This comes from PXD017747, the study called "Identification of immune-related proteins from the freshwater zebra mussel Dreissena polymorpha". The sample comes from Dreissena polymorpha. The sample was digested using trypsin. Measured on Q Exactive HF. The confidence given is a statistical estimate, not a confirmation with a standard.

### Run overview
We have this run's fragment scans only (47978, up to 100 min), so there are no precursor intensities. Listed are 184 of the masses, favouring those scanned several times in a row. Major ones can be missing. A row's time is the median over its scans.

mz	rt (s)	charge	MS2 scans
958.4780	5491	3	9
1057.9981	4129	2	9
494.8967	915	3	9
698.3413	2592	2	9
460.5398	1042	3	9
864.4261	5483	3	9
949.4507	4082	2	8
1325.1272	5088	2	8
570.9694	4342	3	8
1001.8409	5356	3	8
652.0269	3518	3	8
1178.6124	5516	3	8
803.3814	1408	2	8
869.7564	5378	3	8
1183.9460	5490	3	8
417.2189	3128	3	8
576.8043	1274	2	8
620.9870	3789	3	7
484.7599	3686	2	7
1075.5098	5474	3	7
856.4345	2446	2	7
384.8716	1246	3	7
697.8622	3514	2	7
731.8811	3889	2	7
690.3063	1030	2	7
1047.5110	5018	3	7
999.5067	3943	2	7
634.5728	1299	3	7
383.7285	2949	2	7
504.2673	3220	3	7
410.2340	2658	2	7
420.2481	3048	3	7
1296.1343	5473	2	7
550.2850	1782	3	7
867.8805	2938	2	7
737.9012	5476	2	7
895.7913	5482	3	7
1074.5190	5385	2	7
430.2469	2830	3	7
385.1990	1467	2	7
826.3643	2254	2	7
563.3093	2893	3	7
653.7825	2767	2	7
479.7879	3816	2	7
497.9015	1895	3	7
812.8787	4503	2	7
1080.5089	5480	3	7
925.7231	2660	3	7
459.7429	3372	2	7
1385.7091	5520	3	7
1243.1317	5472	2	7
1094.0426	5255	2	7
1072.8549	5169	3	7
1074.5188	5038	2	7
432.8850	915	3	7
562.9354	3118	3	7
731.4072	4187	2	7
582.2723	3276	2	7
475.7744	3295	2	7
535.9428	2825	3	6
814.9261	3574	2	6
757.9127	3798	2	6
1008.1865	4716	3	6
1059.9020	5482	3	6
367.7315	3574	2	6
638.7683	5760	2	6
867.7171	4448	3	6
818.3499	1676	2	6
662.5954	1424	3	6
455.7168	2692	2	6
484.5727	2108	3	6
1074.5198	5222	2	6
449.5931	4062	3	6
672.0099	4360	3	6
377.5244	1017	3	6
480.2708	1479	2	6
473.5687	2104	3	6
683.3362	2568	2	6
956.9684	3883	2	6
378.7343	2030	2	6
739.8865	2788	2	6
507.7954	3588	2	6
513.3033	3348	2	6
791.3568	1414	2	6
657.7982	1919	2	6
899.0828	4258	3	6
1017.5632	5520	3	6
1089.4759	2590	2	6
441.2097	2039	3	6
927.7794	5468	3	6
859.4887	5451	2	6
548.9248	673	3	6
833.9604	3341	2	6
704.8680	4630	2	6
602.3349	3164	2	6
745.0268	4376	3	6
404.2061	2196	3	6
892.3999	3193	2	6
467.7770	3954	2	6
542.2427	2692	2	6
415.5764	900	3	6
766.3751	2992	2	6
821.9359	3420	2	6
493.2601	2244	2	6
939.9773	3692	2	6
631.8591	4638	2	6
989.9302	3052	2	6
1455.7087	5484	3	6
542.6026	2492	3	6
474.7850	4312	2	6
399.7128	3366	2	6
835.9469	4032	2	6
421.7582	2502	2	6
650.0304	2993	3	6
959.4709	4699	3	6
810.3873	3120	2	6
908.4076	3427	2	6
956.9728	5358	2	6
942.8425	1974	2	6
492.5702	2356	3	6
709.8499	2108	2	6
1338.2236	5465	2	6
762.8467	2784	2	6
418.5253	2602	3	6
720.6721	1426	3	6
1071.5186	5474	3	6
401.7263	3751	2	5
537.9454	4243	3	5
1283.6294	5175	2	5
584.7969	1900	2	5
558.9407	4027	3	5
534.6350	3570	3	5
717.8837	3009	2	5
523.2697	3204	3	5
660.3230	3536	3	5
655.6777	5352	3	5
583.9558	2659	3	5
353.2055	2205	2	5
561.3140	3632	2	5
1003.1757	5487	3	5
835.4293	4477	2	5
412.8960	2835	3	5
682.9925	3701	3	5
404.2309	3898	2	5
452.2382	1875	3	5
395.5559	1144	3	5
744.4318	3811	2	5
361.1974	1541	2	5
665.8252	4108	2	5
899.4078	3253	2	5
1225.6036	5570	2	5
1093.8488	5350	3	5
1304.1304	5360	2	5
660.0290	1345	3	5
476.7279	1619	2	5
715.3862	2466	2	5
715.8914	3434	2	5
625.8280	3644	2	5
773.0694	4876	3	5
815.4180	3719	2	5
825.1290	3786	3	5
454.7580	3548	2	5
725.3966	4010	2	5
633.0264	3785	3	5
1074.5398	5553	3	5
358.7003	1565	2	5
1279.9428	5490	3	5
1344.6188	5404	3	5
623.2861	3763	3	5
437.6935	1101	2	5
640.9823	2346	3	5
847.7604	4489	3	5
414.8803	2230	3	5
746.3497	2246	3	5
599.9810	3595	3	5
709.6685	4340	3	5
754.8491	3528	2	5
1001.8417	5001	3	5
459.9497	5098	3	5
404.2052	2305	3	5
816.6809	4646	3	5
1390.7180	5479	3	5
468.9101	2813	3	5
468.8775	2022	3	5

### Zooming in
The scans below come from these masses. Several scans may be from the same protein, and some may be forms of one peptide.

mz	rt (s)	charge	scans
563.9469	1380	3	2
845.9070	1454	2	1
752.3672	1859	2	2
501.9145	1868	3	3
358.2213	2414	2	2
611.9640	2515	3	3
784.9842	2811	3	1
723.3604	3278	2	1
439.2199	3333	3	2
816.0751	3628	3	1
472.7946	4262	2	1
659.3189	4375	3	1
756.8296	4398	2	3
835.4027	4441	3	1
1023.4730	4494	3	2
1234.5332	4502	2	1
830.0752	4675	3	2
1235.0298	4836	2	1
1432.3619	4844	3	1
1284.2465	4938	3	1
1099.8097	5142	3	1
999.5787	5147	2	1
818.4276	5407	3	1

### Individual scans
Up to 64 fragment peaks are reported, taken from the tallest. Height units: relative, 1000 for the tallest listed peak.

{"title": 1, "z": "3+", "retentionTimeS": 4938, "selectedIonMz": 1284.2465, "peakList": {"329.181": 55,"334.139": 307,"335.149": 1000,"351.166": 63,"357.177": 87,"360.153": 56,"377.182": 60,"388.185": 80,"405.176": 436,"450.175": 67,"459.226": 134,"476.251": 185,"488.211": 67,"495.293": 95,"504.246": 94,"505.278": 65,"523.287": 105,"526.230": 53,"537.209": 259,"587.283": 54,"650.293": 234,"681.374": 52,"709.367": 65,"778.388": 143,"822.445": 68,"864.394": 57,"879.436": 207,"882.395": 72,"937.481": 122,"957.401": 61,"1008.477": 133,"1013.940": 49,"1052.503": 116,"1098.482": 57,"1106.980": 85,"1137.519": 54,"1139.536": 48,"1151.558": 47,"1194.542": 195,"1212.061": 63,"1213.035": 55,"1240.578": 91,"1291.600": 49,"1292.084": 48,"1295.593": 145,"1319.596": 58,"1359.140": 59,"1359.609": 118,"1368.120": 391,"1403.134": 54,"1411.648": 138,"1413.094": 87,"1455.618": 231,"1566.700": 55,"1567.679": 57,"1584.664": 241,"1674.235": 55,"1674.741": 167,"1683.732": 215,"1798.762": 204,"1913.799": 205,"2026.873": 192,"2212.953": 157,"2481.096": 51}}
Peptide call: FGEAVTGGYFSPGTGPIWLDDVEC[Carbamidomethyl]TGEETKLSDC[Carbamidomethyl]R (99%)
Source protein: SRCR domain-containing protein (DPMN_026702, A0A9D4LTW9)
Assigned peaks: {"int. AVTG": 329.181, "b3": 334.139, "y2": 335.149, "int. GEAV": 357.177, "a4": 377.182, "b4": 405.176, "y3": 450.175, "a5": 476.251, "b5": 504.246, "int. PGTGPI": 523.287, "y4": 537.209, "b6-H2O": 587.283, "y5": 650.293, "y6": 778.388, "b9-H2O": 864.394, "y7": 879.436, "b9": 882.395, "y16^2": 957.401, "y8": 1008.477, "y17^2": 1013.940, "b11-H2O": 1098.482, "y18^2": 1106.980, "y9": 1137.519, "y10": 1194.542, "y11": 1295.593, "y23^2": 1319.596, "y24-NH3^2": 1359.609, "y24^2": 1368.120, "y25-NH3^2": 1403.134, "y25^2": 1411.648, "y12": 1455.618, "y27^2": 1566.700, "y13": 1584.664, "y30^2": 1674.235, "y30^2 13C": 1674.741, "y14": 1683.732, "y15": 1798.762, "y16": 1913.799, "y17": 2026.873, "y18": 2212.953}

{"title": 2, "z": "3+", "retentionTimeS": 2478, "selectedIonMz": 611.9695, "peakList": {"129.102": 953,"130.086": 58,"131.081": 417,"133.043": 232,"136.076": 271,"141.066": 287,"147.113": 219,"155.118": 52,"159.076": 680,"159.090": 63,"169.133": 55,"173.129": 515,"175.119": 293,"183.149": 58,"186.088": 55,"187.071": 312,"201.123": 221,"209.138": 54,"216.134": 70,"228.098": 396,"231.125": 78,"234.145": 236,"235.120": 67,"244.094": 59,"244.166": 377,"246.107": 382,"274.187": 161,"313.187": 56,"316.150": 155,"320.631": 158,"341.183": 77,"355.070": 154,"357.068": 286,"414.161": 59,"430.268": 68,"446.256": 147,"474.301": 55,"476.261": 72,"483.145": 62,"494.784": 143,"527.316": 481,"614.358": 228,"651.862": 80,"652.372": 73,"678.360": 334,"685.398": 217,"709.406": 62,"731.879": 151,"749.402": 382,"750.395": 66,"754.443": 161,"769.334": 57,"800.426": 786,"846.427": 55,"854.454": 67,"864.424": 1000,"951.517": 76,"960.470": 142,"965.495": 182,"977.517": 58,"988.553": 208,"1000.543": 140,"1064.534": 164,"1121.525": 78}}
Peptide call: GEGGAC[Carbamidomethyl]SLNPHGGLPPVSK (99%)
Source protein: Uncharacterized protein (DPMN_131114, A0A9D4H414)
Assigned peaks: {"y1-H2O": 129.102, "y1-NH3": 130.086, "immonium C(cam)": 133.043, "y1": 147.113, "a2": 159.076, "int. GGA": 186.088, "b2": 187.071, "y2-H2O": 216.134, "y2": 234.145, "b3": 244.094, "y4": 430.268, "y9^2": 446.256, "y10^2": 494.784, "y5": 527.316, "y13^2": 651.862, "y14^2": 731.879, "y8": 754.443, "y10": 988.553}

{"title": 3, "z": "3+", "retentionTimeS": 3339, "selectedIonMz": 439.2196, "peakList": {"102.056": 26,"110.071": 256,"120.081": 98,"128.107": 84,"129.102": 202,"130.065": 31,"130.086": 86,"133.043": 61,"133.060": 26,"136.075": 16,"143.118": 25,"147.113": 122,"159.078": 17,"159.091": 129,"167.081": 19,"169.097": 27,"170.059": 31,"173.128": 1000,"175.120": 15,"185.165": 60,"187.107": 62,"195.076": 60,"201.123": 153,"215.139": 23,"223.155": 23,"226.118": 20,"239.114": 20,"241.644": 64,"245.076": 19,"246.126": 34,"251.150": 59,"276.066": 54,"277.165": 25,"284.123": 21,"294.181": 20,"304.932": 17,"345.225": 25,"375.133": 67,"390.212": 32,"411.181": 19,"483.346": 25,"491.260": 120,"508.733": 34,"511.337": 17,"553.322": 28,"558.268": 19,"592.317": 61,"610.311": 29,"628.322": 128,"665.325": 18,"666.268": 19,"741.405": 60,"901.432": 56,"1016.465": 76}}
Peptide call: SIVDC[Carbamidomethyl]IHTGWK (99%)
Source protein: SRCR domain-containing protein (DPMN_026702, A0A9D4LTW9)
Assigned peaks: {"immonium H": 110.071, "y1-H2O": 129.102, "y1-NH3": 130.086, "immonium C(cam)": 133.043, "y1": 147.113, "immonium W": 159.091, "a2": 173.128, "b2": 201.123, "int. IH-CO": 223.155, "int. HT": 239.114, "int. IH": 251.150, "int. DC[Carbamidomethyl]": 276.066, "int. VDC[Carbamidomethyl]": 375.133, "y3": 390.212, "int. C[Carbamidomethyl]IH": 411.181, "y4": 491.260, "y8^2": 508.733, "y9^2": 558.268, "y5-H2O": 610.311, "y5": 628.322, "y6": 741.405, "y7": 901.432, "y8": 1016.465}

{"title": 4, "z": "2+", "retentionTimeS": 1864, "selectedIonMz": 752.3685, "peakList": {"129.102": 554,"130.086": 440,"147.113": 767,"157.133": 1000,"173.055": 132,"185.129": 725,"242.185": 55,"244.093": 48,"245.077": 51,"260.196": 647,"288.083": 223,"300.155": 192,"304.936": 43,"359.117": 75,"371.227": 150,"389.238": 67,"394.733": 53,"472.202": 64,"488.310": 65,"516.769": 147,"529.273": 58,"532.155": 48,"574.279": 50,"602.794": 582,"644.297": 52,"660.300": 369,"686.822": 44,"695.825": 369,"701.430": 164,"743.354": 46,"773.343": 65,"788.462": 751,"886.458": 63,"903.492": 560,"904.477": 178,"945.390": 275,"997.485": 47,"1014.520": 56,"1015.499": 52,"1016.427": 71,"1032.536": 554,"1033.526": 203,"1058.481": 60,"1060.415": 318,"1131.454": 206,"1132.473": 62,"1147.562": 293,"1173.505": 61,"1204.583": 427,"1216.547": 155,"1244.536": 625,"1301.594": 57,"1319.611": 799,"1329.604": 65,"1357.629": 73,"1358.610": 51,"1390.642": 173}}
Peptide call: LADGDEDSGRVEIK (99%)
Source protein: SRCR domain-containing protein (DPMN_026702, A0A9D4LTW9)
Assigned peaks: {"y1-H2O": 129.102, "y1-NH3": 130.086, "y1": 147.113, "a2": 157.133, "int. DG": 173.055, "b2": 185.129, "y2-H2O": 242.185, "int. ADG": 244.093, "int. DE": 245.077, "y2": 260.196, "int. DGD": 288.083, "b3": 300.155, "int. ADGD": 359.117, "y3-H2O": 371.227, "y3": 389.238, "y7^2": 394.733, "b5": 472.202, "y4": 488.310, "y9^2": 516.769, "y10^2": 574.279, "y11^2": 602.794, "y12^2": 660.300, "y13-H2O^2": 686.822, "y13^2": 695.825, "y6": 701.430, "precursor-H2O^2": 743.354, "y7": 788.462, "y8-NH3": 886.458, "y8": 903.492, "y9-H2O": 1014.520, "y9-NH3": 1015.499, "b10": 1016.427, "y9": 1032.536, "y10": 1147.562, "y11": 1204.583, "a12": 1216.547, "b12": 1244.536, "y12-H2O": 1301.594, "y12": 1319.611, "b13": 1357.629, "y13": 1390.642}

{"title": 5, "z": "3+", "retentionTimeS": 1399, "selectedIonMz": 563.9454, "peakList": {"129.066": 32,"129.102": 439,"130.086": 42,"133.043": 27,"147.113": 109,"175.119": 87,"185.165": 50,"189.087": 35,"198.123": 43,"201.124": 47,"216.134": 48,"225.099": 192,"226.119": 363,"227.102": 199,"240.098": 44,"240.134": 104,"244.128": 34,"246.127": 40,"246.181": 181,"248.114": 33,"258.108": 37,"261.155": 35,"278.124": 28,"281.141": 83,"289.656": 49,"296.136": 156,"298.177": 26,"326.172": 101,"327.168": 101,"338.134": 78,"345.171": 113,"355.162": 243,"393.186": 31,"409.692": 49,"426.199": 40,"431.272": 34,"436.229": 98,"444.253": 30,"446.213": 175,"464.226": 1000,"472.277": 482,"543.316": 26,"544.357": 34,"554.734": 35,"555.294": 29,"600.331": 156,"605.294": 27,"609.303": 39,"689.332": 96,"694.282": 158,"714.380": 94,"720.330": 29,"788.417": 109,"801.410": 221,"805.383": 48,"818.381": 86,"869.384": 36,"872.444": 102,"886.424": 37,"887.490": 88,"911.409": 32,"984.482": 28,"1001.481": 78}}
Peptide call: HSAPAPQEASNGAPEVK (99%)
Source protein: Coronin (DPMN_178952, A0A9D4EDQ1)
Assigned peaks: {"int. GA": 129.066, "y1-H2O": 129.102, "y1-NH3": 130.086, "y1": 147.113, "int. PQ-CO": 198.123, "b2": 225.099, "int. PQ": 226.119, "int. PE": 227.102, "int. QE-H2O": 240.098, "int. APA": 240.134, "y2": 246.181, "int. QE": 258.108, "b3-H2O": 278.124, "b6^2": 281.141, "b3": 296.136, "int. PEV": 326.172, "int. SAPA": 327.168, "b7^2": 345.171, "int. PQE": 355.162, "b4": 393.186, "b8^2": 409.692, "int. APQE": 426.199, "a5": 436.229, "b5-H2O": 446.213, "b5": 464.226, "y4": 472.277, "y5": 543.316, "y6": 600.331, "y12-NH3^2": 605.294, "b7": 689.332, "y7": 714.380, "y8": 801.410, "b8": 818.381, "y9": 872.444, "y10-NH3": 984.482, "y10": 1001.481}

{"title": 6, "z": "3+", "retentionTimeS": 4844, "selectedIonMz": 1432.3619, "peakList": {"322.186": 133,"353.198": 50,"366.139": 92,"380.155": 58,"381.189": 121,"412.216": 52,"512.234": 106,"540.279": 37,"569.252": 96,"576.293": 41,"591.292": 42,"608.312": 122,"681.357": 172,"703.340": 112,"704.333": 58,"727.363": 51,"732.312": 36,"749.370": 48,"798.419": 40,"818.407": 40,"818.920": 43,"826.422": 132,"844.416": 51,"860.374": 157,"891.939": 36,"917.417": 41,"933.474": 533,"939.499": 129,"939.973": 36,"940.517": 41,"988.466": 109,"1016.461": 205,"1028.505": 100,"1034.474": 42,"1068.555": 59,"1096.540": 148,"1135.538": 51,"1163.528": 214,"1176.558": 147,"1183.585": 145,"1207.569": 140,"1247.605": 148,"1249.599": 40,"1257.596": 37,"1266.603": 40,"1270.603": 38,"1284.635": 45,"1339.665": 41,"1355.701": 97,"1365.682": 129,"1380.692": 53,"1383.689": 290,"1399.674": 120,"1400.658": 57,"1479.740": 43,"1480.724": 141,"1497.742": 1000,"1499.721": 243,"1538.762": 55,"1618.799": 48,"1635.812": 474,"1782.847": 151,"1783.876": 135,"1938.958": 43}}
Peptide call: LHAPNGHVLEDTVNPPWMGYQGVFPGTGVQYPLDQNLPH (90%)
Source protein: Uncharacterized protein (DPMN_131114, A0A9D4H414)
Assigned peaks: {"b3": 322.186, "int. PPW": 381.189, "int. TVNP": 412.216, "int. PPWM": 512.234, "int. PGTGVQ": 540.279, "int. PPWMG": 569.252, "y5-NH3": 591.292, "y5": 608.312, "int. PLDQNL": 681.357, "b7": 727.363, "int. PPWMGY": 732.312, "b14^2": 749.370, "y15^2": 818.407, "b8": 826.422, "y16^2": 891.939, "y8": 933.474, "b9": 939.499, "b10": 1068.555, "y9": 1096.540, "y21-NH3^2": 1135.538, "b11": 1183.585, "b22^2": 1207.569, "b12-H2O": 1266.603, "b12": 1284.635, "a13": 1355.701, "b13-H2O": 1365.682, "y12": 1380.692, "b13": 1383.689, "y25^2": 1399.674, "b14-H2O": 1479.740, "b14-NH3": 1480.724, "b14": 1497.742, "y14": 1538.762, "y15-NH3": 1618.799, "y15": 1635.812, "y16": 1782.847, "y18": 1938.958}

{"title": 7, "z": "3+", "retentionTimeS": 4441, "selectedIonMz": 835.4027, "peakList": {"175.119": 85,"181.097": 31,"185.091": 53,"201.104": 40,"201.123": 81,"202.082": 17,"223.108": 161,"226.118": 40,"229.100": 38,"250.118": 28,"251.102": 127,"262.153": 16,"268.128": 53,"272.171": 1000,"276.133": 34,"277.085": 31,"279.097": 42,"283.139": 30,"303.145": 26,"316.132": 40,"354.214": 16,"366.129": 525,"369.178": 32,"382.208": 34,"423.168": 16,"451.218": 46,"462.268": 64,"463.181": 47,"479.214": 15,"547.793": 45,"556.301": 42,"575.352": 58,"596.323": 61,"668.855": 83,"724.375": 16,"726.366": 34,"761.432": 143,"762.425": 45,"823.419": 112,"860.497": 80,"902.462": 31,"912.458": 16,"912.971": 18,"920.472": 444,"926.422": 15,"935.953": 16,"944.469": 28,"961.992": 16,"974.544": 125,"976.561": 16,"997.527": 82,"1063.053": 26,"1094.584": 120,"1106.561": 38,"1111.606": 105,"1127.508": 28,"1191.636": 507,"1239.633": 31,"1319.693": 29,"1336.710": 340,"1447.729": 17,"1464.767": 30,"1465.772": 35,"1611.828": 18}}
Peptide call: MPSTTVEM[Oxidation]FQPQHNVWLSLSR (90%)
Source protein: Uncharacterized protein (DPMN_131114, A0A9D4H414)
Assigned peaks: {"y1": 175.119, "a2": 201.104, "b2": 229.100, "y2": 262.153, "b3": 316.132, "int. M[Oxidation]FQ": 423.168, "y4": 462.268, "y9-NH3^2": 547.793, "y9^2": 556.301, "y5": 575.352, "y11^2": 668.855, "y12-NH3^2": 724.375, "y6": 761.432, "y7": 860.497, "y15-CH4SO^2": 912.458, "y15-NH3^2": 935.953, "y15^2": 944.469, "y8": 974.544, "y9-NH3": 1094.584, "y9": 1111.606, "y11-NH3": 1319.693, "y11": 1336.710, "y12-NH3": 1447.729, "y12": 1464.767, "y12 13C": 1465.772, "y13": 1611.828}
Looks chimeric with: SYDIPPPALELSDPR, 2+, precursor 835.43. Ions: b2 251.102, y2 272.171, b3 366.129, b4 479.214, y9 997.527, y11 1191.636

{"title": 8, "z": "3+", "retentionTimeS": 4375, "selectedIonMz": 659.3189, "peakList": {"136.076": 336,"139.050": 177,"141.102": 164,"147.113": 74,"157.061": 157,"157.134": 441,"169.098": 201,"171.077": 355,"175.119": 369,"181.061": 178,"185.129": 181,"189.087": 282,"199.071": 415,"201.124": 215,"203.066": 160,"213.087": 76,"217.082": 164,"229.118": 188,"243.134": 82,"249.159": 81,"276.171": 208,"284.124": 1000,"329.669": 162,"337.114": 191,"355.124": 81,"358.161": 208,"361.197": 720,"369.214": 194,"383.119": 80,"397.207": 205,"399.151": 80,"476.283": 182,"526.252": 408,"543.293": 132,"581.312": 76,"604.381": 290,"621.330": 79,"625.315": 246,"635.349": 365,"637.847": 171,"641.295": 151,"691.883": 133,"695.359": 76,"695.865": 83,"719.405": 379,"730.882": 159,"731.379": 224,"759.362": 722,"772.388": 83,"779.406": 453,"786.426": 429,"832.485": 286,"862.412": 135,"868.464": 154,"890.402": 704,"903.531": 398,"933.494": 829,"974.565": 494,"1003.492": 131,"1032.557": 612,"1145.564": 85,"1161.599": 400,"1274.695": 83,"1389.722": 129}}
Peptide call: ESSDPADLEVFKPAEWR (99%)
Source protein: Cadherin domain-containing protein (DPMN_047793, A0A9D4D9H9)
Assigned peaks: {"y1": 175.119, "a2": 189.087, "b2-H2O": 199.071, "b2": 217.082, "int. DPA": 284.124, "y5^2": 329.669, "int. DLE": 358.161, "y2": 361.197, "int. PADL": 397.207, "int. DPAD": 399.151, "int. PADLE": 526.252, "y9^2": 581.312, "int. PADLEV": 625.315, "y10^2": 637.847, "y5-NH3": 641.295, "y11^2": 695.359, "y11^2 13C": 695.865, "y12^2": 730.882, "y12^2 13C": 731.379, "y13^2": 779.406, "y6": 786.426, "y7": 933.494, "y8": 1032.557, "y9": 1161.599, "y10": 1274.695, "y11": 1389.722}

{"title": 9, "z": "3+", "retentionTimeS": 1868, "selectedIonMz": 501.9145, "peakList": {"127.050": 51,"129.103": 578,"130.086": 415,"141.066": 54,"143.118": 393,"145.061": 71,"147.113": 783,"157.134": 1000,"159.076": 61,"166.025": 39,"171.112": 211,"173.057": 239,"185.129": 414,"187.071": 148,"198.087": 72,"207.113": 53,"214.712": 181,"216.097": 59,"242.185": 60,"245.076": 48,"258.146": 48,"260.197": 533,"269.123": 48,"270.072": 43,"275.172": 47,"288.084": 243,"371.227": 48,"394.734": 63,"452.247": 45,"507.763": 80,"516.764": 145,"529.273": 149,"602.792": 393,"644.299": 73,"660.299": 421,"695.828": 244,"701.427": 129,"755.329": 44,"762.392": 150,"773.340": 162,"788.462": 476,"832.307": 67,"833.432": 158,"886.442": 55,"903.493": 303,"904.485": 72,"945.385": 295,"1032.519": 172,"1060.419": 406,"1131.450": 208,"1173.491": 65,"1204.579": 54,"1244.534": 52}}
Same neutral mass as scan 4, in a different charge state and at about the same time. Recurring here: that scan's y7^2, y8, y9, y9^2, y11, y11^2, y12^2 and y13^2.
Peptide call: LADGDEDSGRVEIK (99%)
Source protein: SRCR domain-containing protein (DPMN_026702, A0A9D4LTW9)
Assigned peaks: {"int. SG-H2O": 127.050, "y1-H2O": 129.103, "y1-NH3": 130.086, "int. SG": 145.061, "y1": 147.113, "a2": 157.134, "int. AD-CO": 159.076, "int. DG": 173.057, "b2": 185.129, "int. AD": 187.071, "y2-H2O": 242.185, "int. DE": 245.076, "y2": 260.197, "int. DGD": 288.084, "y3-H2O": 371.227, "y7^2": 394.734, "y8^2": 452.247, "y9-H2O^2": 507.763, "y9^2": 516.764, "y11^2": 602.792, "y12^2": 660.299, "y13^2": 695.828, "y6": 701.427, "y7": 788.462, "y8": 903.493, "y9": 1032.519, "y11": 1204.579, "b12": 1244.534}

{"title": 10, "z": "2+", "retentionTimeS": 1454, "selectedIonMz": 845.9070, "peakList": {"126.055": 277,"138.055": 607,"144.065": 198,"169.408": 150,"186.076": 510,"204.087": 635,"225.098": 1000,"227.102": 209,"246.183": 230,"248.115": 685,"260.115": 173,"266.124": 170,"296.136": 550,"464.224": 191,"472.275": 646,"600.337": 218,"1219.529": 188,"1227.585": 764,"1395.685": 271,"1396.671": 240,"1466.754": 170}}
Against scan 5, the neutral mass is about 0.99 Da heavier. Recurring here: scan 5's b2, b3, b5, y2, y4 and y6.
Peptide call: HSAPAPQEASN[Deamidated]GAPEVK (85%); something else (15%)
Source protein: Coronin (DPMN_178952, A0A9D4EDQ1)
Assigned peaks: {"b2": 225.098, "int. PE": 227.102, "y2": 246.183, "b3": 296.136, "b5": 464.224, "y4": 472.275, "y6": 600.337, "b13": 1219.529, "y12": 1227.585, "y14": 1395.685}

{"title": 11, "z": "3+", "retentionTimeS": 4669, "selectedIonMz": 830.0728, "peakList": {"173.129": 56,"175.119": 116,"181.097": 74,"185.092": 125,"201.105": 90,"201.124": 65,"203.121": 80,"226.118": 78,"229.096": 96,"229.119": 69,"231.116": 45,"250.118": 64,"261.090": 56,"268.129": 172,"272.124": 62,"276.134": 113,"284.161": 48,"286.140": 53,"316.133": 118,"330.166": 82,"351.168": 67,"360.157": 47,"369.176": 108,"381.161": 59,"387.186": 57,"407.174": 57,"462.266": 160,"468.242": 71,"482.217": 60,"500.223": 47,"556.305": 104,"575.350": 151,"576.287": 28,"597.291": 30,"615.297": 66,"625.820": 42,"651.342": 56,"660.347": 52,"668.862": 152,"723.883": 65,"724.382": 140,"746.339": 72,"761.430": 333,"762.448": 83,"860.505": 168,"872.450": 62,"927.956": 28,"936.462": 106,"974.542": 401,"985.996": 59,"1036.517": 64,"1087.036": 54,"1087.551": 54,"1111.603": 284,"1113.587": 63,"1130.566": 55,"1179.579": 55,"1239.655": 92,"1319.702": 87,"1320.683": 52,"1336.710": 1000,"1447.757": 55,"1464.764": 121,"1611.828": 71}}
Relative to scan 7, this peptide measures about 15.99 Da lighter. The peaks in common include that scan's y7, y8, y9, y9^2, y11, y11^2, y12 and y13. Shifted by that mass, divided by the ion's charge: that scan's y15^2 to 936.462.
Peptide call: MPSTTVEMFQPQHNVWLSLSR (99%)
Source protein: Uncharacterized protein (DPMN_131114, A0A9D4H414)
Assigned peaks: {"int. TV-CO": 173.129, "y1": 175.119, "int. PS": 185.092, "a2": 201.105, "int. TV": 201.124, "int. QP": 226.118, "int. VE": 229.119, "int. EM": 261.090, "int. PST-H2O": 268.129, "int. FQ": 276.134, "int. PST": 286.140, "b3": 316.133, "int. TVE": 330.166, "int. VEM": 360.157, "int. PSTT": 387.186, "int. MFQ": 407.174, "y4": 462.266, "b5-H2O": 500.223, "y9^2": 556.305, "y5": 575.350, "int. PQHNV": 576.287, "int. PSTTVE": 615.297, "y11-NH3^2": 660.347, "y11^2": 668.862, "y12-H2O^2": 723.883, "y12-NH3^2": 724.382, "b7": 746.339, "y6": 761.430, "y7": 860.505, "y15-NH3^2": 927.956, "y15^2": 936.462, "y8": 974.542, "y16^2": 985.996, "y17^2": 1036.517, "y18^2": 1087.036, "y9": 1111.603, "y19^2": 1130.566, "y10": 1239.655, "y11-NH3": 1319.702, "y11": 1336.710, "y12-NH3": 1447.757, "y12": 1464.764, "y13": 1611.828}

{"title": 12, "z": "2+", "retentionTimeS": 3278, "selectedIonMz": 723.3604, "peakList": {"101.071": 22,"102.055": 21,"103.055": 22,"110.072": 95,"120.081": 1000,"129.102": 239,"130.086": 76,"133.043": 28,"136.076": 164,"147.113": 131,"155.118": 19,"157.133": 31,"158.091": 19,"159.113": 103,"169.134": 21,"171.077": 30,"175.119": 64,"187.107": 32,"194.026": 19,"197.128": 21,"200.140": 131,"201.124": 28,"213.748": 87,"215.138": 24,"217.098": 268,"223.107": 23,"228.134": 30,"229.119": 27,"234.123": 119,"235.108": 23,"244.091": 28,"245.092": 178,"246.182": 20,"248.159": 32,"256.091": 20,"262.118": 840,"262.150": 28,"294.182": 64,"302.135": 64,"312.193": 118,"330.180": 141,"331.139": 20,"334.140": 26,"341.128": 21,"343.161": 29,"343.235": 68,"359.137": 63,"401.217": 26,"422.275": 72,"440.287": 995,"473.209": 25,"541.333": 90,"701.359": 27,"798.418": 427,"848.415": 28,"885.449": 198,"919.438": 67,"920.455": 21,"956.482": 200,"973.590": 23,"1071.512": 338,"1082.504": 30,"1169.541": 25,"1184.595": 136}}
Peptide call: FNIDASPC[Carbamidomethyl]TPPVK (99%)
Source protein: Uncharacterized protein (DPMN_005315, A0A9D4MT08)
Assigned peaks: {"immonium F": 120.081, "y1-H2O": 129.102, "y1-NH3": 130.086, "immonium C(cam)": 133.043, "y1": 147.113, "int. PV-CO": 169.134, "int. PV": 197.128, "int. NI-CO": 200.140, "int. ID-CO": 201.124, "int. NI": 228.134, "int. ID": 229.119, "a2": 234.123, "b2-NH3": 245.092, "y2": 246.182, "b2": 262.118, "int. PPV": 294.182, "int. PC[Carbamidomethyl]T-H2O": 341.128, "int. NID": 343.161, "y3": 343.235, "int. PC[Carbamidomethyl]T": 359.137, "y4-H2O": 422.275, "y4": 440.287, "y5": 541.333, "y6": 701.359, "y7": 798.418, "y8": 885.449, "y9": 956.482, "y10": 1071.512, "y11": 1184.595}

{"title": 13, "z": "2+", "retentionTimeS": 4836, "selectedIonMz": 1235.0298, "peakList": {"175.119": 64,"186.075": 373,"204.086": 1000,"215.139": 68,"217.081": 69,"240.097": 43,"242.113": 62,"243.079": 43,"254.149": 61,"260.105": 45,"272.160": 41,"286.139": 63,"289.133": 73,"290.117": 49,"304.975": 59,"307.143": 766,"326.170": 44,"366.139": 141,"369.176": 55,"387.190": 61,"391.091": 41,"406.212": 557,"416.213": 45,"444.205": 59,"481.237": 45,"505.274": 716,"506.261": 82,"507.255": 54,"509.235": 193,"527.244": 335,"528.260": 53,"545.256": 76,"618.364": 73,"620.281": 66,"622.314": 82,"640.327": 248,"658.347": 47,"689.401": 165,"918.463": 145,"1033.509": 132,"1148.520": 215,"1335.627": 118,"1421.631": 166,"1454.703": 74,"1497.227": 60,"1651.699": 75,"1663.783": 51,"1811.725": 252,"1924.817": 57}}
Peptide call: N[Deamidated]GLTGTIC[Carbamidomethyl]DDSWDDNDAIVVC[Carbamidomethyl]K (98%)
Source protein: SRCR domain-containing protein (DPMN_026702, A0A9D4LTW9)
Assigned peaks: {"int. LT": 215.139, "int. GLT-H2O": 254.149, "int. VC[Carbamidomethyl]": 260.105, "int. GLT": 272.160, "b3": 286.139, "y2-H2O": 289.133, "y2-NH3": 290.117, "y2": 307.143, "b4-H2O": 369.176, "b4": 387.190, "int. C[Carbamidomethyl]DD": 391.091, "y3": 406.212, "a5": 416.213, "b5": 444.205, "y4": 505.274, "b6-H2O": 527.244, "b6": 545.256, "y5": 618.364, "b7-H2O": 640.327, "b7": 658.347, "y6": 689.401, "y8": 918.463, "y9": 1033.509, "y10": 1148.520, "y12": 1421.631, "y14": 1651.699, "y15": 1811.725, "y16": 1924.817}

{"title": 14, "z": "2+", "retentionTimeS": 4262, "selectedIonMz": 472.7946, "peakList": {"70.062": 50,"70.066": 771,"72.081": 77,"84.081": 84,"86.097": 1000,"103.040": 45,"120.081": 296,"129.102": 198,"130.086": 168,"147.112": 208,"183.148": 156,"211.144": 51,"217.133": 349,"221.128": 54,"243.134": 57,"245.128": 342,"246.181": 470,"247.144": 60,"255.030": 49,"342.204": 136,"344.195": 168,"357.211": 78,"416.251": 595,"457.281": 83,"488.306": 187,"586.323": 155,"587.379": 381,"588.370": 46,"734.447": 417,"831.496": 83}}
Peptide call: IPFVIEVK (99%)
Source protein: Cadherin domain-containing protein (DPMN_047793, A0A9D4D9H9)
Assigned peaks: {"immonium P": 70.066, "immonium V": 72.081, "immonium K-NH3": 84.081, "immonium L/I": 86.097, "immonium F": 120.081, "y1-H2O": 129.102, "y1-NH3": 130.086, "y1": 147.112, "a2": 183.148, "b2": 211.144, "int. PF-CO": 217.133, "int. IE": 243.134, "int. PF": 245.128, "y2": 246.181, "int. FV": 247.144, "int. VIE": 342.204, "int. PFV": 344.195, "y3-H2O": 357.211, "y7^2": 416.251, "b4": 457.281, "y4": 488.306, "int. PFVIE": 586.323, "y5": 587.379, "y6": 734.447, "y7": 831.496}

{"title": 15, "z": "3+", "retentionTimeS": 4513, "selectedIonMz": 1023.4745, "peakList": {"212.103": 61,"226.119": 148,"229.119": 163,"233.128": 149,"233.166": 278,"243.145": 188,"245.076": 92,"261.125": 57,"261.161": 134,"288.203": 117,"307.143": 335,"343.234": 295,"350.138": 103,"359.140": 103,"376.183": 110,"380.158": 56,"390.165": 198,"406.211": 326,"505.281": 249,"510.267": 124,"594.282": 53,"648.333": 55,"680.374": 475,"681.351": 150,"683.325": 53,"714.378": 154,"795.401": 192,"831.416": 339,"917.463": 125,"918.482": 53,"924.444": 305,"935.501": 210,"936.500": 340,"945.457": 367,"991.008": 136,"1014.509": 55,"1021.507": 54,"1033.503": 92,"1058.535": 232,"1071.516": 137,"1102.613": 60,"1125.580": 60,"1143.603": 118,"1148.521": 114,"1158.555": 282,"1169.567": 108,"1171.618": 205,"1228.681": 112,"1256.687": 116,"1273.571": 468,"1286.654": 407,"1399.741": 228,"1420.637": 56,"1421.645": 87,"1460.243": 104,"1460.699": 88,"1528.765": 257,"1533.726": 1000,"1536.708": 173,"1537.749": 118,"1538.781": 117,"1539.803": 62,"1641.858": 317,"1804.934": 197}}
Peptide call: VEITRN[Deamidated]GLTGTIC[Carbamidomethyl]DDSWDDNDAIVVC[Carbamidomethyl]K at M+1 (90%)
Source protein: SRCR domain-containing protein (DPMN_026702, A0A9D4LTW9)
Assigned peaks: {"b2": 229.119, "y2": 307.143, "y3": 406.211, "y4": 505.281, "b6": 714.378, "y8": 918.482, "y9": 1033.503, "b11-H2O": 1125.580, "b11": 1143.603, "y10": 1148.521, "b12": 1256.687, "b23-NH3^2": 1273.571, "y12": 1421.645}

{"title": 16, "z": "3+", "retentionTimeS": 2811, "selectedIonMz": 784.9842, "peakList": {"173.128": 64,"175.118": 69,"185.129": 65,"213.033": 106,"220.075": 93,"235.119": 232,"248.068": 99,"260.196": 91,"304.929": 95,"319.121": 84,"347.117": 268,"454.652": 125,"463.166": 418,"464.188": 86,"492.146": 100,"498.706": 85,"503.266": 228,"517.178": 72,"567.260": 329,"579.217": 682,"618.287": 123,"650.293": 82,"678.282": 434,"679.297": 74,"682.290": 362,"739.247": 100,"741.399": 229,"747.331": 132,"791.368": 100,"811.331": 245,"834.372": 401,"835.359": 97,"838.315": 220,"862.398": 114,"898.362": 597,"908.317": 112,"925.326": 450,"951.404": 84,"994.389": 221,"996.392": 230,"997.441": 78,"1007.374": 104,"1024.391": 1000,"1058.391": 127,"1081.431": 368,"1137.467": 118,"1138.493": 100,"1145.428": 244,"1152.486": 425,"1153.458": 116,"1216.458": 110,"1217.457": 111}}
Peptide call: WC[Carbamidomethyl]PHNDDVIASC[Carbamidomethyl]SEDC[Carbamidomethyl]M[Oxidation]IK (99%)
Source protein: Coronin (DPMN_178952, A0A9D4EDQ1)
Assigned peaks: {"int. IA": 185.129, "int. SC[Carbamidomethyl]-CO": 220.075, "int. PH": 235.119, "int. SC[Carbamidomethyl]": 248.068, "y2": 260.196, "a2": 319.121, "b2": 347.117, "b7-NH3^2": 454.652, "b7^2": 463.166, "int. PHND": 464.188, "y4-CH4SO": 503.266, "y4": 567.260, "int. PHNDD": 579.217, "y5-CH4SO": 618.287, "int. PHNDDV": 678.282, "y5": 682.290, "y6-CH4SO": 747.331, "y6": 811.331, "y7": 898.362, "b7": 925.326, "y8-CH4SO": 994.389, "a8": 996.392, "b8-NH3": 1007.374, "b8": 1024.391, "y8": 1058.391, "y9-CH4SO": 1081.431, "b9": 1137.467, "y9": 1145.428, "y10": 1216.458, "y10 13C": 1217.457}

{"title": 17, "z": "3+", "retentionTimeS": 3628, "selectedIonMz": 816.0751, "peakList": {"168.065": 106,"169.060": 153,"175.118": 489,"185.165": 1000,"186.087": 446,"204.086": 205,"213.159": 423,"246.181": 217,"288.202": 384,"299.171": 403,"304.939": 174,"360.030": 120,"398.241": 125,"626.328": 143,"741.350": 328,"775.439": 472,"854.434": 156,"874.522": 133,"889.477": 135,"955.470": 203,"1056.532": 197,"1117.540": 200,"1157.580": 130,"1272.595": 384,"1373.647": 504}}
Peptide call: VLGQLSSGTMVTDTTTLDQHDVK (99%)
Source protein: Uncharacterized protein (DPMN_113706, A0A9D4KIT7)
Assigned peaks: {"a2": 185.165, "int. GQ": 186.087, "b2": 213.159, "y2": 246.181, "int. LGQ": 299.171, "b4": 398.241, "y5": 626.328, "y6": 741.350, "y7": 854.434, "y8": 955.470, "y9": 1056.532, "y21^2": 1117.540, "y10": 1157.580, "y11": 1272.595, "y12": 1373.647}

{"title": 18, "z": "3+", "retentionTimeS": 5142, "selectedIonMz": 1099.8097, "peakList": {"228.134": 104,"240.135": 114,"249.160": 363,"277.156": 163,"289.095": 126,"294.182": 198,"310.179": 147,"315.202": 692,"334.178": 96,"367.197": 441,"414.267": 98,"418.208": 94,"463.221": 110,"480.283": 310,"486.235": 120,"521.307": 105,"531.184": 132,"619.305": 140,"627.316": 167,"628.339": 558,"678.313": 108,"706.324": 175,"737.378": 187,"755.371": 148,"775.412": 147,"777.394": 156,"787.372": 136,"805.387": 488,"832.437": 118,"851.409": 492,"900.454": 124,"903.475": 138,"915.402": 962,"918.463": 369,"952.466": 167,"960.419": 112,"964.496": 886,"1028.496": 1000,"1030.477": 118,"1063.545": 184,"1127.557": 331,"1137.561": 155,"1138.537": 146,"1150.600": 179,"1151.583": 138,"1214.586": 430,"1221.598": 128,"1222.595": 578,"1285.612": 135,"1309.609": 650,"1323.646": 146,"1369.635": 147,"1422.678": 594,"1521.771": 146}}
Peptide call: YLGEWGVIC[Carbamidomethyl]DDNWDSSDASVIC[Carbamidomethyl]QM[Oxidation]LGYK (99%)
Source protein: SRCR domain-containing protein (DPMN_026702, A0A9D4LTW9)
Assigned peaks: {"a2": 249.160, "b2": 277.156, "int. C[Carbamidomethyl]Q": 289.095, "y2": 310.179, "b3": 334.178, "y3": 367.197, "b4": 463.221, "y4": 480.283, "int. LGEW": 486.235, "int. DDNW": 531.184, "y5": 627.316, "b6": 706.324, "y6": 755.371, "a7": 777.394, "b7-H2O": 787.372, "b7": 805.387, "y7-CH4SO": 851.409, "b8-H2O": 900.454, "y7": 915.402, "b8": 918.463, "y8-CH4SO": 964.496, "y8": 1028.496, "y9": 1127.557, "y10": 1214.586, "y11": 1285.612}
Looks chimeric with: DLYANTVLSGGTTMFPGIADR, 2+, precursor 1100.04. Ions: y6 628.339, b6 678.313, y7 775.412, y12 1222.595, y15 1521.771

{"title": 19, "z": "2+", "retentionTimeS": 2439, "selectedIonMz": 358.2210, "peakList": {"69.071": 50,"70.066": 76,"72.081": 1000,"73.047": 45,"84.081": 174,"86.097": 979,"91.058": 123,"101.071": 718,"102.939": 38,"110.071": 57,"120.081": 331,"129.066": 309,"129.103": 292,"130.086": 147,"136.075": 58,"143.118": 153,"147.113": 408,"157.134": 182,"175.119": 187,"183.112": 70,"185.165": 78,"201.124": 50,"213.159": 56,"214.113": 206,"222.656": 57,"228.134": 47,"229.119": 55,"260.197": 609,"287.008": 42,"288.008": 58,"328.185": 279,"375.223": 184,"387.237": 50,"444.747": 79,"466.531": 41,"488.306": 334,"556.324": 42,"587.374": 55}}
Peptide call: GAVLDIK (85%); something else (15%)
Source protein: Coronin (DPMN_178952, A0A9D4EDQ1)
Assigned peaks: {"immonium V": 72.081, "immonium K-NH3": 84.081, "immonium L/I": 86.097, "a2": 101.071, "b2": 129.066, "y1-H2O": 129.103, "y1-NH3": 130.086, "y1": 147.113, "int. VL-CO": 185.165, "int. LD-CO": 201.124, "int. VL": 213.159, "b3": 228.134, "int. LD": 229.119, "y2": 260.197, "int. VLD": 328.185, "y3": 375.223, "y4": 488.306, "y5": 587.374}

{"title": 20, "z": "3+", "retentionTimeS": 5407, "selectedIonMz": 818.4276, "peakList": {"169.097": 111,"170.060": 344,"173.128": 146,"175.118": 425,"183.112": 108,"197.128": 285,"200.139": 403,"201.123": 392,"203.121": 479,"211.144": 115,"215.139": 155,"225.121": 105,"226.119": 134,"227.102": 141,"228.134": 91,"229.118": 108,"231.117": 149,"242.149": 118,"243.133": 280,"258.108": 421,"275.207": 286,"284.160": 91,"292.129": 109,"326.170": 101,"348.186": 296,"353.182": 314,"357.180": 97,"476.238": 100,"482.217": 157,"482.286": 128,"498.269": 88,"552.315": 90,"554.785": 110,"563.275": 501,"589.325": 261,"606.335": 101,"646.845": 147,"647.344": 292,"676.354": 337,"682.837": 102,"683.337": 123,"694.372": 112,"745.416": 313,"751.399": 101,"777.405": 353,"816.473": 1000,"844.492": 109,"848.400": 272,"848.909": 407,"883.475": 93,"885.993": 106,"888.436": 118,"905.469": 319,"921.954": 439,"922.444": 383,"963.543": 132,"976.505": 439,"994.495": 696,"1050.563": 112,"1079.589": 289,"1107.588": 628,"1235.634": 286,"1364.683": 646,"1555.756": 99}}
Peptide call: no reliable match

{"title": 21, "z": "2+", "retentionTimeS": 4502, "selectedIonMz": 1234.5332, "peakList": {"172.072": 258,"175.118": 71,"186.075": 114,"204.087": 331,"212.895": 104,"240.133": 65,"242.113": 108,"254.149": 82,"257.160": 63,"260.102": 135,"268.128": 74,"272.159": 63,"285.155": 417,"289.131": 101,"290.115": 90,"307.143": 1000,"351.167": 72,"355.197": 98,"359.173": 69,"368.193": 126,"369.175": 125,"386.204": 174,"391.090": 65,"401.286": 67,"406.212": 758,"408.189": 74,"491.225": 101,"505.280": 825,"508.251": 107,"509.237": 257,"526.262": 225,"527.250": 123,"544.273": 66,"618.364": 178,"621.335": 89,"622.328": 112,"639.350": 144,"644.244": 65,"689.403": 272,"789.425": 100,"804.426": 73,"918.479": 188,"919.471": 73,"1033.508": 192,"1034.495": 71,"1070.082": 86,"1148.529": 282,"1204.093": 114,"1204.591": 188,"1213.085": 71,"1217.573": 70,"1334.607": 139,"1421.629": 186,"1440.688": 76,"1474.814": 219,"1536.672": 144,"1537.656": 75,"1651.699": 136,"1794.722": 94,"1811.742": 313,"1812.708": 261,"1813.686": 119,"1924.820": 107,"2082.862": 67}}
Against scan 13, the neutral mass is about 0.99 Da lighter. The peaks in common include that scan's y6, y8, y9, y10, y12, y14, y15 and y16. Shifted by that mass: scan 13's b4 to 386.204, b6 to 544.273.
Peptide call: NGLTGTIC[Carbamidomethyl]DDSWDDNDAIVVC[Carbamidomethyl]K (90%)
Source protein: SRCR domain-containing protein (DPMN_026702, A0A9D4LTW9)
Assigned peaks: {"b2": 172.072, "int. GLT-H2O": 254.149, "a3": 257.160, "b3-NH3": 268.128, "int. GLT": 272.159, "b3": 285.155, "y2-H2O": 289.131, "y2-NH3": 290.115, "y2": 307.143, "int. VVC[Carbamidomethyl]": 359.173, "b4-H2O": 368.193, "b4-NH3": 369.175, "b4": 386.204, "int. C[Carbamidomethyl]DD": 391.090, "y3": 406.212, "y4": 505.280, "b6-H2O": 526.262, "b6-NH3": 527.250, "b6": 544.273, "y5": 618.364, "b7-H2O": 639.350, "y6": 689.403, "y7": 804.426, "y8": 918.479, "y9": 1033.508, "y10": 1148.529, "y11": 1334.607, "y12": 1421.629, "y13": 1536.672, "y14": 1651.699, "y15-NH3": 1794.722, "y15": 1811.742, "y16": 1924.820, "y18": 2082.862}

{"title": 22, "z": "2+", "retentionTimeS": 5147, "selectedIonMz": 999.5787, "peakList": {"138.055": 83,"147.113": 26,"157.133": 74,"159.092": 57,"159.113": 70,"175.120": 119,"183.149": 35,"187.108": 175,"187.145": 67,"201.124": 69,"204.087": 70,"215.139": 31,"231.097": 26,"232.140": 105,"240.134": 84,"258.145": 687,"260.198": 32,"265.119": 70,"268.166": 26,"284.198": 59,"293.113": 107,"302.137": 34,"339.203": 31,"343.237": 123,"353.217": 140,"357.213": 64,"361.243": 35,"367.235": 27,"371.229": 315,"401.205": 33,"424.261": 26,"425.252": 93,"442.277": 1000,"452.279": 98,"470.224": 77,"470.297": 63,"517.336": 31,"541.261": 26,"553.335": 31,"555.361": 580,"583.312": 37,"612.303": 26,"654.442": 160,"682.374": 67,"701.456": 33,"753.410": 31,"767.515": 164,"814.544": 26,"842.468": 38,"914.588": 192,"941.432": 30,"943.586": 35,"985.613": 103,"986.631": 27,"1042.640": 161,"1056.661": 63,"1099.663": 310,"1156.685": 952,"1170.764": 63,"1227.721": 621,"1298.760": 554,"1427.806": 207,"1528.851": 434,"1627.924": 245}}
Peptide call: SVAIVTEAAGGGAFLVLPLGR (90%)
Source protein: Coronin (DPMN_178952, A0A9D4EDQ1)
Assigned peaks: {"a2": 159.113, "y1": 175.120, "b2": 187.108, "int. VT": 201.124, "int. TE": 231.097, "y2": 232.140, "b3-H2O": 240.134, "b3": 258.145, "int. PLG": 268.166, "int. VAI": 284.198, "int. TEA": 302.137, "a4": 343.237, "b4-H2O": 353.217, "b4": 371.229, "int. VTEA": 401.205, "y4-NH3": 425.252, "y4": 442.277, "b5": 470.297, "b6-H2O": 553.335, "y5": 555.361, "b7-H2O": 682.374, "b8-H2O": 753.410, "y7": 767.515, "b9": 842.468, "y8": 914.588, "y9": 985.613, "y10": 1042.640, "y11": 1099.663, "y12": 1156.685, "y13": 1227.721, "y14": 1298.760, "y15": 1427.806, "y16": 1528.851, "y17": 1627.924}

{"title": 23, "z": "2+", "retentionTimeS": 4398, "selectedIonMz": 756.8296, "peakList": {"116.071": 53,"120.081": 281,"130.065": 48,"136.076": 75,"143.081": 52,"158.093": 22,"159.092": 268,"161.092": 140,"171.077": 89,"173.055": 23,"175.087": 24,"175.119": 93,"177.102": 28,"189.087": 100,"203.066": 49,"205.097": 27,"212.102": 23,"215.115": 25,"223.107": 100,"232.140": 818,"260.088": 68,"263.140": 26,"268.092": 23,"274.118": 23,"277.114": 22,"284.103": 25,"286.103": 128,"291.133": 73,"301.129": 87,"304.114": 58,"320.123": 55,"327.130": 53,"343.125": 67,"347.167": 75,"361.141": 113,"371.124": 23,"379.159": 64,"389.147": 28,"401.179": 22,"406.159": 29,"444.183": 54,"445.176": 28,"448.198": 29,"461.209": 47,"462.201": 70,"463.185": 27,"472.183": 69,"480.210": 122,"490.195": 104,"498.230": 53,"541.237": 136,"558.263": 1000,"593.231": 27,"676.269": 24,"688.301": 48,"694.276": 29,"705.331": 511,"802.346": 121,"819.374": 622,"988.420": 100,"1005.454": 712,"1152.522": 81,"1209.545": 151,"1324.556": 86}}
Peptide call: TSDGFWNFPNDGR (99%)
Source protein: Uncharacterized protein (DPMN_131114, A0A9D4H414)
Assigned peaks: {"immonium F": 120.081, "y1-NH3": 158.093, "immonium W": 159.092, "a2": 161.092, "b2-H2O": 171.077, "int. DG": 173.055, "y1": 175.119, "int. GF-CO": 177.102, "b2": 189.087, "int. SD": 203.066, "int. GF": 205.097, "int. PN": 212.102, "y2-NH3": 215.115, "y2": 232.140, "int. SDG": 260.088, "b3-H2O": 286.103, "int. WN": 301.129, "b3": 304.114, "int. DGF": 320.123, "int. PND": 327.130, "b4-H2O": 343.125, "y3": 347.167, "y4-NH3": 444.183, "int. FWN": 448.198, "y4": 461.209, "b5-H2O": 490.195, "y5-NH3": 541.237, "y5": 558.263, "b6-H2O": 676.269, "y6-NH3": 688.301, "b6": 694.276, "y6": 705.331, "y7-NH3": 802.346, "y7": 819.374, "y8-NH3": 988.420, "y8": 1005.454, "y9": 1152.522, "y10": 1209.545}

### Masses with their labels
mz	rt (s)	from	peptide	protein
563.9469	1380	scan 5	HSAPAPQEASNGAPEVK	Coronin (A0A9D4EDQ1)
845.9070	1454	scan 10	HSAPAPQEASN[Deamidated]GAPEVK	Coronin (A0A9D4EDQ1)
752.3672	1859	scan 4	LADGDEDSGRVEIK	SRCR domain-containing protein (A0A9D4LTW9)
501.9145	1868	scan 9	LADGDEDSGRVEIK	SRCR domain-containing protein (A0A9D4LTW9)
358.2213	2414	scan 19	GAVLDIK	Coronin (A0A9D4EDQ1)
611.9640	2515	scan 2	GEGGAC[Carbamidomethyl]SLNPHGGLPPVSK	Uncharacterized protein (A0A9D4H414)
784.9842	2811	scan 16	WC[Carbamidomethyl]PHNDDVIASC[Carbamidomethyl]SEDC[Carbamidomethyl]M[Oxidation]IK	Coronin (A0A9D4EDQ1)
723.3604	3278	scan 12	FNIDASPC[Carbamidomethyl]TPPVK	Uncharacterized protein (A0A9D4MT08)
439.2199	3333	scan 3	SIVDC[Carbamidomethyl]IHTGWK	SRCR domain-containing protein (A0A9D4LTW9)
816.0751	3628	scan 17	VLGQLSSGTMVTDTTTLDQHDVK	Uncharacterized protein (A0A9D4KIT7)
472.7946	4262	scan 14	IPFVIEVK	Cadherin domain-containing protein (A0A9D4D9H9)
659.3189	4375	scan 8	ESSDPADLEVFKPAEWR	Cadherin domain-containing protein (A0A9D4D9H9)
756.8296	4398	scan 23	TSDGFWNFPNDGR	Uncharacterized protein (A0A9D4H414)
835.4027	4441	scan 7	MPSTTVEM[Oxidation]FQPQHNVWLSLSR	Uncharacterized protein (A0A9D4H414)
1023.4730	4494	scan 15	VEITRN[Deamidated]GLTGTIC[Carbamidomethyl]DDSWDDNDAIVVC[Carbamidomethyl]K at M+1	SRCR domain-containing protein (A0A9D4LTW9)
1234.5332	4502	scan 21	NGLTGTIC[Carbamidomethyl]DDSWDDNDAIVVC[Carbamidomethyl]K	SRCR domain-containing protein (A0A9D4LTW9)
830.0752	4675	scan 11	MPSTTVEMFQPQHNVWLSLSR	Uncharacterized protein (A0A9D4H414)
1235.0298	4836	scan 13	N[Deamidated]GLTGTIC[Carbamidomethyl]DDSWDDNDAIVVC[Carbamidomethyl]K	SRCR domain-containing protein (A0A9D4LTW9)
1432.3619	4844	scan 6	LHAPNGHVLEDTVNPPWMGYQGVFPGTGVQYPLDQNLPH	Uncharacterized protein (A0A9D4H414)
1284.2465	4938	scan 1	FGEAVTGGYFSPGTGPIWLDDVEC[Carbamidomethyl]TGEETKLSDC[Carbamidomethyl]R	SRCR domain-containing protein (A0A9D4LTW9)
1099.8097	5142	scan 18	YLGEWGVIC[Carbamidomethyl]DDNWDSSDASVIC[Carbamidomethyl]QM[Oxidation]LGYK	SRCR domain-containing protein (A0A9D4LTW9)
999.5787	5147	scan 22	SVAIVTEAAGGGAFLVLPLGR	Coronin (A0A9D4EDQ1)
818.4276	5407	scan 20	unknown	-

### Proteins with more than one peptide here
- Scans 1, 3, 4, 9, 13, 15, 18 and 21: 6 peptides of SRCR domain-containing protein (DPMN_026702, A0A9D4LTW9). These scans cover residues 49-90, 122-132, 212-238 and 244-278 of its 406 residues.
- Scans 2, 6, 7, 11 and 23: 4 peptides of Uncharacterized protein (DPMN_131114, A0A9D4H414). These scans cover residues 42-60, 164-197 and 210-248 of its 248 residues.
- Scans 5, 10, 16, 19 and 22: 4 peptides of Coronin (DPMN_178952, A0A9D4EDQ1). These scans cover residues 45-65, 81-106 and 426-442 of its 561 residues.
- Scans 8 and 14: 2 peptides of Cadherin domain-containing protein (DPMN_047793, A0A9D4D9H9). These scans cover residues 86-93 and 439-455 of its 581 residues.